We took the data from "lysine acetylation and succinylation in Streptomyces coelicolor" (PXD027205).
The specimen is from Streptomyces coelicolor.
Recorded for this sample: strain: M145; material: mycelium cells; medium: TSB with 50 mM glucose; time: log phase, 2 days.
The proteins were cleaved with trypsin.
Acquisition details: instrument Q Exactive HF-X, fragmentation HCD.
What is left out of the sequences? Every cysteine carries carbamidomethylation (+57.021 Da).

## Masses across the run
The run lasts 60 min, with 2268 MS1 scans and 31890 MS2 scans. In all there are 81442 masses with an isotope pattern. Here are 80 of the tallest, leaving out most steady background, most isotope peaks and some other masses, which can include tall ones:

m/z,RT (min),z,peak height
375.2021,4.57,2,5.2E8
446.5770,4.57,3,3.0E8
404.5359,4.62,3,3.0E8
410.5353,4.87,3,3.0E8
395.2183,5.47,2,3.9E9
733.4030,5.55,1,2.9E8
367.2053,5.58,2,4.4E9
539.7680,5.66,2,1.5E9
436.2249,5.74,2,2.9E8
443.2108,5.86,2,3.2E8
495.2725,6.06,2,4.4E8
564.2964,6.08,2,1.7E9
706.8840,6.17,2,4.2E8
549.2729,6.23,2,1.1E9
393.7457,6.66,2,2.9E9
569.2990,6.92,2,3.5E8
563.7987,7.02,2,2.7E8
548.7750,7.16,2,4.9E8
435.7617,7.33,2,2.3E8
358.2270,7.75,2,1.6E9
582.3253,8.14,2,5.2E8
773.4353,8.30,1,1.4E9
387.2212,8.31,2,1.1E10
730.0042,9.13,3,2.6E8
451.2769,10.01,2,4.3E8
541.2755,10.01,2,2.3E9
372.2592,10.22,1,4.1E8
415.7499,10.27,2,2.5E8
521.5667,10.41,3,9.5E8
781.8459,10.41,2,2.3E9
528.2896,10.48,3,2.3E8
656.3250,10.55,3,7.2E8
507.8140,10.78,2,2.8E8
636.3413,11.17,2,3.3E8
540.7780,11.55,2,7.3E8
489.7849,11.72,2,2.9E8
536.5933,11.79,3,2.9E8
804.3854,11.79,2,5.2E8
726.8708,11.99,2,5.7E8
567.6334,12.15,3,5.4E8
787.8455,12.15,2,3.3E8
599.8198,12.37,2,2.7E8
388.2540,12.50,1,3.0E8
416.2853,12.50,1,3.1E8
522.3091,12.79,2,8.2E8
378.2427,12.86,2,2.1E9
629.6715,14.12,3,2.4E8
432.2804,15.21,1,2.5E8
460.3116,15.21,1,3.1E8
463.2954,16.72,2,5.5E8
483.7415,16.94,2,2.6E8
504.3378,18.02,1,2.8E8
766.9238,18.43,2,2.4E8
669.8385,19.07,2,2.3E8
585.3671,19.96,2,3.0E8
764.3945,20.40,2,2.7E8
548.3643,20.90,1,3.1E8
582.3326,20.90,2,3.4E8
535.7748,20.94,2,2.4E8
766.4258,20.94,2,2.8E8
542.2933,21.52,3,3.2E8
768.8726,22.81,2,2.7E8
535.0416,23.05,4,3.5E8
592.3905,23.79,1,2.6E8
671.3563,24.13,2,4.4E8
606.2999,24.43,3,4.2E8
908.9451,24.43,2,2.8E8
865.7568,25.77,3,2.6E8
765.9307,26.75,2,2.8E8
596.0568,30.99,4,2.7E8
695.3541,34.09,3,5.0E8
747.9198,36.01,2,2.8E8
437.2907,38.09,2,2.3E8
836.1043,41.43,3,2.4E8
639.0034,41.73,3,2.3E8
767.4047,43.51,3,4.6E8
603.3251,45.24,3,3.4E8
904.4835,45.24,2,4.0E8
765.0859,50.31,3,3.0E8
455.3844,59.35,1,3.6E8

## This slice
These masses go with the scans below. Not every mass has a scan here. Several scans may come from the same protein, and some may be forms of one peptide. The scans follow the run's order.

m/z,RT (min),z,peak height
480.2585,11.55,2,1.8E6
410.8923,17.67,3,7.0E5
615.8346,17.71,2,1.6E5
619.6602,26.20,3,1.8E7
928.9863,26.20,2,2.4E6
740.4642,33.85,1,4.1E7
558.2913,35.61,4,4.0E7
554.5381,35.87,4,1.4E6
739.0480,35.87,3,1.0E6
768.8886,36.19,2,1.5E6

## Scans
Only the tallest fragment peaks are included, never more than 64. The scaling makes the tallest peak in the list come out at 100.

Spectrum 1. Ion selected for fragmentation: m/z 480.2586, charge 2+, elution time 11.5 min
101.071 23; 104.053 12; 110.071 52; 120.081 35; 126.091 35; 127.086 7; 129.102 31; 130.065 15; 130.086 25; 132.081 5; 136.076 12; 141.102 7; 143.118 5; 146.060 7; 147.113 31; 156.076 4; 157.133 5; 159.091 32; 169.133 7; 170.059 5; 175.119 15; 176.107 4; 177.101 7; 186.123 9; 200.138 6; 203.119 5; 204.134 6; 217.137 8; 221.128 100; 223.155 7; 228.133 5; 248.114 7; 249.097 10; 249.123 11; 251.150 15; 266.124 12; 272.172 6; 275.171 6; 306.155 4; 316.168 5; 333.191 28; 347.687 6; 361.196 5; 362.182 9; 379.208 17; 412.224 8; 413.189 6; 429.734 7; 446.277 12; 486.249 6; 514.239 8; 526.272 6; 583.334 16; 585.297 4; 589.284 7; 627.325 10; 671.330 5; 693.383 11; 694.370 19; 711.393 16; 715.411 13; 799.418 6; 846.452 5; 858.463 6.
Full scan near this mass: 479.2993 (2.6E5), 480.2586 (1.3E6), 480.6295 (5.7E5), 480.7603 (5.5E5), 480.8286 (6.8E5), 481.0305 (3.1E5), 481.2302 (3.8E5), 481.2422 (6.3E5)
Peak annotations:
imm(Q) 101.071
imm(H) 110.071
imm(F) 120.081
y1-H2O 129.102
y1-NH3 130.086
y1 147.113
imm(W) 159.091
a2 221.128
HL-CO internal 223.155
b2 249.123
HL internal 251.150
QH internal 266.124
y2-NH3 316.168
y2 333.191
y5-NH3 2+ 347.687
QHL internal 379.208
FQH internal 413.189
y6 2+ 429.734
y3 446.277
a4 486.249
b4 514.239
y4 583.334
b5 627.325
y5-NH3 694.370
y5 711.393
y6 858.463
Peptide call: TFQHLWK - secure, 99%

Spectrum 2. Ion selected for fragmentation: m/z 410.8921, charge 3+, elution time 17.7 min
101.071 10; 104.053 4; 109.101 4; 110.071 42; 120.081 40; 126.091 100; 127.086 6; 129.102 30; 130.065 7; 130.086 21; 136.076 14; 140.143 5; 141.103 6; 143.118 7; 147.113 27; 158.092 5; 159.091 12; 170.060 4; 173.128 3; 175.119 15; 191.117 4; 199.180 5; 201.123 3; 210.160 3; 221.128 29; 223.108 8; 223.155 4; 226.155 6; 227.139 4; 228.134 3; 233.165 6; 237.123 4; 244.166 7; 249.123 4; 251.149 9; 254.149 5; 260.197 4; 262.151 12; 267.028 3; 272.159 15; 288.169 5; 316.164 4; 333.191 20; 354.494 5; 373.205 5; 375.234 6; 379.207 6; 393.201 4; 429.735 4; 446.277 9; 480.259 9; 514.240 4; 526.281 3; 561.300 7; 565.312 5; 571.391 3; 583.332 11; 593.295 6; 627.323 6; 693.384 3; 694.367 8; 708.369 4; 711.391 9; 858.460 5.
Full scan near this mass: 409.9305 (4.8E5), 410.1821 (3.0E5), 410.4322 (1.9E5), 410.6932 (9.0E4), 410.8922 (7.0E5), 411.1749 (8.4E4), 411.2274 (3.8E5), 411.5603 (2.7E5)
Against scan 1, the neutral mass is about 271.15 Da heavier. Recurring here: scan 1's y1, y2, y3, y4, y5, y6 and y6 2+.
Peak annotations:
imm(Q) 101.071
imm(H) 110.071
imm(F) 120.081
imm(K(ac)-NH3) 126.091
y1-H2O 129.102
y1-NH3 130.086
imm(K(ac)) 143.118
y1 147.113
imm(W) 159.091
TF-CO internal 221.128
HL-CO internal 223.155
a2 244.166
TF internal 249.123
HL internal 251.149
b2-H2O 254.149
b2 272.159
y2-NH3 316.164
y2 333.191
b3 373.205
QHL internal 379.207
b6 2+ 393.201
y6 2+ 429.735
y3 446.277
y7 2+ 480.259
TFQH internal 514.240
y8 2+ 565.312
y4 583.332
y5-NH3 694.367
y5 711.391
y6 858.460
Peptide call: TK[Acetyl]TFQHLWK - secure, 99%

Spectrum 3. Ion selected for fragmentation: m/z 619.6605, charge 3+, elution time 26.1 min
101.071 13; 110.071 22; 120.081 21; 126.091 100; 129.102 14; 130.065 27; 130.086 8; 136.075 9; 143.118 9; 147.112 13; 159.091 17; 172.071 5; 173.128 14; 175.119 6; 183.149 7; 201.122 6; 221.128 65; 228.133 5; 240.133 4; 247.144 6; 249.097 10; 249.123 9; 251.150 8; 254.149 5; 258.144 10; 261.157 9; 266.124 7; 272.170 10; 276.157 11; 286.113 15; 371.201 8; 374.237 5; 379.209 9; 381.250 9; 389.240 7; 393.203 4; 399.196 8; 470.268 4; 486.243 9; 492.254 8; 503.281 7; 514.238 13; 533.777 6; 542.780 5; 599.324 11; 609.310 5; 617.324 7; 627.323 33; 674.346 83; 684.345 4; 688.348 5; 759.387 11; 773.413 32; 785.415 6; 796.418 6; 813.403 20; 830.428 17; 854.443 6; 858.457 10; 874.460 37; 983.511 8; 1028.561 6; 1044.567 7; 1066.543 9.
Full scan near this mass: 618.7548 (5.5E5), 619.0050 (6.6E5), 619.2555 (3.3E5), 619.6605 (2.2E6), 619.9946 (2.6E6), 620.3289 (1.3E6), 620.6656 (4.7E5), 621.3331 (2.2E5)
Against scan 1, this peptide measures about 897.46 Da heavier. Recurring here: scan 1's b2, b4, b5 and y1.
Peak annotations:
imm(Q) 101.071
imm(H) 110.071
imm(F) 120.081
imm(K(ac)-NH3) 126.091
y1-H2O 129.102
y1-NH3 130.086
imm(K(ac)) 143.118
y1 147.112
imm(W) 159.091
GN internal 172.071
TV-CO internal 173.128
TV internal 201.122
a2 221.128
NI internal 228.133
b2 249.123
HL internal 251.150
y2-H2O 258.144
QH internal 266.124
y2 276.157
GNN internal 286.113
QHL internal 379.209
y3 389.240
GNNI internal 399.196
a4 486.243
b7 2+ 492.254
y4 503.281
b4 514.238
b8-H2O 2+ 533.777
b8 2+ 542.780
a5 599.324
b5-H2O 609.310
y5 617.324
b5 627.323
y6 674.346
y7 773.413
y13-NH3 2+ 796.418
b6 813.403
y8 874.460
b7 983.511
y9 1044.567
b8-H2O 1066.543
Peptide call: TFQHLWK[Acetyl]TVGNNIEK - secure, 99%

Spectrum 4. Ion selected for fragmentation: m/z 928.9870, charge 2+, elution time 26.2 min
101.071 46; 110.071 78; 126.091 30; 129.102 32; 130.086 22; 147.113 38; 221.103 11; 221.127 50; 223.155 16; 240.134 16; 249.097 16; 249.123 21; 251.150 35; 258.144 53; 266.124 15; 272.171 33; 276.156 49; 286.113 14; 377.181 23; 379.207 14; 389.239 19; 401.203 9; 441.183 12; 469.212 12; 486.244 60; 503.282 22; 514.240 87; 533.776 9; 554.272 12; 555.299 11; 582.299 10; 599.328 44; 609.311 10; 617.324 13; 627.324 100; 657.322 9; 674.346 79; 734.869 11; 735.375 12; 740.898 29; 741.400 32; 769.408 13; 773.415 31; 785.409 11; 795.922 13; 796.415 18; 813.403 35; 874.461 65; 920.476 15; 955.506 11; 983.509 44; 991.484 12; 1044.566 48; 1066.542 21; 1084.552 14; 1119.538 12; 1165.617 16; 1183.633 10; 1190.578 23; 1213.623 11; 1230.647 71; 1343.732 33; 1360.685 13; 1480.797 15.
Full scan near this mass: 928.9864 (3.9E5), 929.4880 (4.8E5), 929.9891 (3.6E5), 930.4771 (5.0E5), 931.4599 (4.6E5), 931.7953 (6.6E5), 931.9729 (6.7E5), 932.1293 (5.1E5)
Same neutral mass as scan 3, in a different charge state and at about the same time. Recurring here: that scan's y2, y3, y4, y5, y6, y7, y8 and y9.
Peak annotations:
imm(Q) 101.071
imm(H) 110.071
imm(K(ac)-NH3) 126.091
y1-H2O 129.102
y1-NH3 130.086
y1 147.113
a2 221.127
HL-CO internal 223.155
b2 249.123
HL internal 251.150
y2-H2O 258.144
QH internal 266.124
y2 276.156
GNN internal 286.113
b3 377.181
QHL internal 379.207
y3 389.239
a4 486.244
y4 503.282
b4 514.240
b8-H2O 2+ 533.776
a5 599.328
b5-H2O 609.311
y5 617.324
b5 627.324
y6-NH3 657.322
y6 674.346
b12 2+ 734.869
b12 2+ isotope 735.375
y12 2+ 740.898
y12 2+ isotope 741.400
y7 773.415
a6 785.409
y13-H2O 2+ 795.922
y13-NH3 2+ 796.415
b6 813.403
y8 874.461
parent-NH3 2+ 920.476
b7 983.509
y9 1044.566
b8-H2O 1066.542
b8 1084.552
b9-H2O 1165.617
b9 1183.633
y10-NH3 1213.623
y10 1230.647
y11 1343.732
y12 1480.797
Peptide call: TFQHLWK[Acetyl]TVGNNIEK - secure, 99%

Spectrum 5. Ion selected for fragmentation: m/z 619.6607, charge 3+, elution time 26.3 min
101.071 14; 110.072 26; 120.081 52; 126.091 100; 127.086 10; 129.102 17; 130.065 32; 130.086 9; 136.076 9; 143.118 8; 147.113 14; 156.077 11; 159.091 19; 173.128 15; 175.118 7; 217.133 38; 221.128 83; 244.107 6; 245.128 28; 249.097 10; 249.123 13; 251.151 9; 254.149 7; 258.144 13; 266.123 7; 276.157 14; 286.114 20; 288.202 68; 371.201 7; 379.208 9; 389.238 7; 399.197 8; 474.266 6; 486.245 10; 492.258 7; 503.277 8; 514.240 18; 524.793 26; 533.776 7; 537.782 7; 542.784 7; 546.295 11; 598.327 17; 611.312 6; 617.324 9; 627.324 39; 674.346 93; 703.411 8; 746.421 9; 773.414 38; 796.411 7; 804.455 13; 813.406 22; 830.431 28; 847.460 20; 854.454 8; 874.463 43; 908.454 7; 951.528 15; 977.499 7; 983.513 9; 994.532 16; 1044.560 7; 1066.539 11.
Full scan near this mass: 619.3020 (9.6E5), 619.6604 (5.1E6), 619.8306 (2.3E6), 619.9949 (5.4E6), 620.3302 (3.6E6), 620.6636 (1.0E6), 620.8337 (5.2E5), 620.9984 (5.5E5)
Same precursor as scan 3 and at about the same time. Recurring here: scan 3's y2, y3, y4, y5, y6, y7, y8 and y9.
Peak annotations:
imm(Q) 101.071
imm(H) 110.072
imm(F) 120.081
imm(K(ac)-NH3) 126.091
y1-H2O 129.102
y1-NH3 130.086
imm(K(ac)) 143.118
y1 147.113
imm(W) 159.091
a2 221.128
b2 249.123
HL internal 251.151
y2-H2O 258.144
QH internal 266.123
y2 276.157
GNN internal 286.114
QHL internal 379.208
y3 389.238
GNNI internal 399.197
a4 486.245
b7 2+ 492.258
y4 503.277
b4 514.240
b8-H2O 2+ 533.776
b8 2+ 542.784
y5 617.324
b5 627.324
y6 674.346
y7 773.414
y13-NH3 2+ 796.411
b6 813.406
y8 874.463
b7 983.513
y9 1044.560
b8-H2O 1066.539
Peptide call: TFQHLWK[Acetyl]TVGNNIEK - secure, 99%

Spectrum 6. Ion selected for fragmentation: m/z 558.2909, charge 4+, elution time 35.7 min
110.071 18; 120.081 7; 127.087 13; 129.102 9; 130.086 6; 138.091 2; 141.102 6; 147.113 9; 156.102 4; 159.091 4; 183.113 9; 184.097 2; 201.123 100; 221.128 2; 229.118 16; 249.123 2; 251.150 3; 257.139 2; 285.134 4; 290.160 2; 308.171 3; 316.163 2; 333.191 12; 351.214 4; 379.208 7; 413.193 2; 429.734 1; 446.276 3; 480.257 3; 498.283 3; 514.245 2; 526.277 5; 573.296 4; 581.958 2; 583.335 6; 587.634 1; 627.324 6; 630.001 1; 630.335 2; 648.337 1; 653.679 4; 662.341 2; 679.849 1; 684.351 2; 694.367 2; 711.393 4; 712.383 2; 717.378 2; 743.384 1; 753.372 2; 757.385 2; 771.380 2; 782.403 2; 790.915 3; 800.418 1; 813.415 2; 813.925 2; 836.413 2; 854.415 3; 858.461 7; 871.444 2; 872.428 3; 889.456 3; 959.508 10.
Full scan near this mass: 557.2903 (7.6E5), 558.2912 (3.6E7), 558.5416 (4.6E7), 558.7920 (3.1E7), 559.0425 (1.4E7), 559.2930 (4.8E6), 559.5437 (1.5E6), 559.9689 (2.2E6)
Peak annotations: nothing assigned
Peptide call: no peptide assigned

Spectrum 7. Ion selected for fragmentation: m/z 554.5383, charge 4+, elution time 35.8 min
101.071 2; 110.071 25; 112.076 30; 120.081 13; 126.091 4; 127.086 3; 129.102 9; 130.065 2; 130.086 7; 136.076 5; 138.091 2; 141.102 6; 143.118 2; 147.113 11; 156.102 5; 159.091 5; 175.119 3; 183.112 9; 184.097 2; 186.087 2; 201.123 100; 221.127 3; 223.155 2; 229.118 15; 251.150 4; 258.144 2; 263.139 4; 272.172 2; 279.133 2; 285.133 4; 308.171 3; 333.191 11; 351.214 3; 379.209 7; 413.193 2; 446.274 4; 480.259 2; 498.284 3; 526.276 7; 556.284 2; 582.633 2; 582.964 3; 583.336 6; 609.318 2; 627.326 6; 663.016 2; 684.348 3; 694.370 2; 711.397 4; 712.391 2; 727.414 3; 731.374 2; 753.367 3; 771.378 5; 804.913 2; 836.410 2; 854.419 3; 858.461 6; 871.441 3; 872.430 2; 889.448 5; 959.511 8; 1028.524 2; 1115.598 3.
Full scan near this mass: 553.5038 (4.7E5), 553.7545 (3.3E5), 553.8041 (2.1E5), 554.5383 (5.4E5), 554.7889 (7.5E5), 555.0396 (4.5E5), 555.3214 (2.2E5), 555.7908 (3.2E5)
Relative to scan 1, the neutral mass is about 1255.62 Da heavier. Recurring here: scan 1's y1, y2, y3, y4, y5 and y6.
Peak annotations:
imm(Q) 101.071
imm(H) 110.071
imm(F) 120.081
y1-H2O 129.102
y1-NH3 130.086
y1 147.113
imm(W) 159.091
a2 201.123
IH-CO internal 223.155
b2 229.118
IH internal 251.150
TK[Formyl] internal 258.144
HF internal 285.133
GIH internal 308.171
y2 333.191
QHL internal 379.209
FQH internal 413.193
y3 446.274
y7 2+ 480.259
FQHL internal 526.276
y14 3+ 582.633
y14 3+ isotope 582.964
y4 583.336
y17 3+ 663.016
y5-NH3 694.370
y5 711.397
y12 2+ 731.374
y13 2+ 804.913
y6 858.461
y7 959.511
y8 1115.598
Peptide call: DLAGIHFTGSTK[Formyl]TFQHLWK - probable, 90%

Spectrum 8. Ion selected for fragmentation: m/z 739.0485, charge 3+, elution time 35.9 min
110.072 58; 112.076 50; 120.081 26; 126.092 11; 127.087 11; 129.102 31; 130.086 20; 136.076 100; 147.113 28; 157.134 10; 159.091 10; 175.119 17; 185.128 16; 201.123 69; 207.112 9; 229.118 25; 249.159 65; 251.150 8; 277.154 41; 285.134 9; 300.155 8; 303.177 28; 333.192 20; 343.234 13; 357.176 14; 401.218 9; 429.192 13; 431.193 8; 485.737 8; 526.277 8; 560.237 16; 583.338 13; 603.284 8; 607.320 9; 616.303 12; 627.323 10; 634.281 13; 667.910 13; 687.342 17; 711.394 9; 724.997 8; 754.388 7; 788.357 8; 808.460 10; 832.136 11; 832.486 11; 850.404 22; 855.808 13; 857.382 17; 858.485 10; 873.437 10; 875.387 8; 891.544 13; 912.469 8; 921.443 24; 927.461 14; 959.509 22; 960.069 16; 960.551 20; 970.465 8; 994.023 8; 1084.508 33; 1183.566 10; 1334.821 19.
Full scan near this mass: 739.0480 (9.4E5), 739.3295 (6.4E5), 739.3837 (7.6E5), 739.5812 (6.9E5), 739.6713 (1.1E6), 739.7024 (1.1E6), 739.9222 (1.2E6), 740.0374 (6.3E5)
The same neutral mass as scan 7, in a different charge state and at about the same time. Recurring here: scan 7's b2, y1, y2, y4, y5 and y7.
Peak annotations:
imm(H) 110.072
imm(F) 120.081
y1-H2O 129.102
y1-NH3 130.086
y1 147.113
imm(W) 159.091
a2 201.123
b2 229.118
b3 300.155
y2 333.192
b4 357.176
FQHL internal 526.277
y4 583.338
b6 607.320
y5 711.394
b7 754.388
y14 2+ 873.437
y7 959.509
Peptide call: DLAGIHFTGSTK[Formyl]TFQHLWK - favoured, 80%

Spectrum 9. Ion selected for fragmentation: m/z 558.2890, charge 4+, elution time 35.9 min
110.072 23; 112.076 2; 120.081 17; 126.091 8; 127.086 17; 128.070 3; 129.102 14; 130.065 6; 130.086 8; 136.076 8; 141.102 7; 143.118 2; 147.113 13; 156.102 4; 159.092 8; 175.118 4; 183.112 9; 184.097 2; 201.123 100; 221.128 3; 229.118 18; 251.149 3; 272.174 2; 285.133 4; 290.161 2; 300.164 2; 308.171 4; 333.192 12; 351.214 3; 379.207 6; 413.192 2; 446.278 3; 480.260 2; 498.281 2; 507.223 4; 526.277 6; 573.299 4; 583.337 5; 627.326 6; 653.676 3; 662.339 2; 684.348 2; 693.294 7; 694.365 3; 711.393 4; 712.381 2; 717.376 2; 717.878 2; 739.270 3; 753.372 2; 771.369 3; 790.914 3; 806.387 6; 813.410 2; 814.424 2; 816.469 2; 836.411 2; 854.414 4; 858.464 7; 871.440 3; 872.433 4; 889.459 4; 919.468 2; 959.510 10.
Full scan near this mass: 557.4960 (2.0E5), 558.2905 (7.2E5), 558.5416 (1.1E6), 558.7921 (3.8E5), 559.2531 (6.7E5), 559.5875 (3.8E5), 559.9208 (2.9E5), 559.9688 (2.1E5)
Peak annotations: nothing assigned
Peptide call: unassigned

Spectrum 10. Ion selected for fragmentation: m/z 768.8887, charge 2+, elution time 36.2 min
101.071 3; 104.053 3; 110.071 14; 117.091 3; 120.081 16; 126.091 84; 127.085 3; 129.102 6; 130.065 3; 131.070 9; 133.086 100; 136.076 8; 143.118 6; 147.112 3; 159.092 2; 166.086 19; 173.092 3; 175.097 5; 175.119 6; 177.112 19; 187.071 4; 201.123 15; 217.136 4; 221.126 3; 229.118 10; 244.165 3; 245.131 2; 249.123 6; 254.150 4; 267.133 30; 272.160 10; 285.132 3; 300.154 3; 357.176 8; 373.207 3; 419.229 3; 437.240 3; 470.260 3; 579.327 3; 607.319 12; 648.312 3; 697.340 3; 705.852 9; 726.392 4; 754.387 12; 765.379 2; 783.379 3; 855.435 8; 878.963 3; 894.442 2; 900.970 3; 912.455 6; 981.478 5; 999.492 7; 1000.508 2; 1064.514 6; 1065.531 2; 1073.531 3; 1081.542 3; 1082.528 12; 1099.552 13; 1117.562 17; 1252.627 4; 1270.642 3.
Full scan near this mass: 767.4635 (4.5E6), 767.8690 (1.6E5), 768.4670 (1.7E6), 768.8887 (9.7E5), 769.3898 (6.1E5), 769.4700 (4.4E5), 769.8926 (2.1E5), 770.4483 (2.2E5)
Peak annotations:
imm(H) 110.071
imm(F) 120.081
imm(K(ac)-NH3) 126.091
imm(K(ac)) 143.118
y1 166.086
a2 201.123
b2 229.118
y2-H2O 249.123
y2 267.133
a3 272.160
b3 300.154
b4 357.176
TK[Acetyl]T internal 373.207
y3-H2O 419.229
y3 437.240
b5 470.260
a6 579.327
b6 607.319
a7 726.392
b7 754.387
y7-H2O 765.379
b8 855.435
b9-H2O 894.442
b9 912.455
b10-H2O 981.478
b10 999.492
b11-H2O 1082.528
b12-H2O 1252.627
b12 1270.642
Peptide call: DLAGIHFTGSTK[Acetyl]TF - secure, 99%

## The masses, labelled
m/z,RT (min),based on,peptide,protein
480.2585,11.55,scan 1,TFQHLWK,L-glutamate gamma-semialdehyde dehydrogenase (Q8CJR1)
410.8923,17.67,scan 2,TK[Acetyl]TFQHLWK,L-glutamate gamma-semialdehyde dehydrogenase (Q8CJR1)
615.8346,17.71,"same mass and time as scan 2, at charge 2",TK[Acetyl]TFQHLWK,L-glutamate gamma-semialdehyde dehydrogenase (Q8CJR1)
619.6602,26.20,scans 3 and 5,TFQHLWK[Acetyl]TVGNNIEK,L-glutamate gamma-semialdehyde dehydrogenase (Q8CJR1)
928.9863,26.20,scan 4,TFQHLWK[Acetyl]TVGNNIEK,L-glutamate gamma-semialdehyde dehydrogenase (Q8CJR1)
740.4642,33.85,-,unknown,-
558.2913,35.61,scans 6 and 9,unknown,-
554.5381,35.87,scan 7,DLAGIHFTGSTK[Formyl]TFQHLWK,L-glutamate gamma-semialdehyde dehydrogenase (Q8CJR1)
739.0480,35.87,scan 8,DLAGIHFTGSTK[Formyl]TFQHLWK (uncertain),"L-glutamate gamma-semialdehyde dehydrogenase (Q8CJR1), if the peptide is right"
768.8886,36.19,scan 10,DLAGIHFTGSTK[Acetyl]TF,L-glutamate gamma-semialdehyde dehydrogenase (Q8CJR1)

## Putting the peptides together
- Scans 1, 2, 3, 4, 5, 7 and 10: 5 peptides of L-glutamate gamma-semialdehyde dehydrogenase (SCO5520, Q8CJR1). These scans cover residues 258-284 of its 546 residues. Scan 8 may belong here too.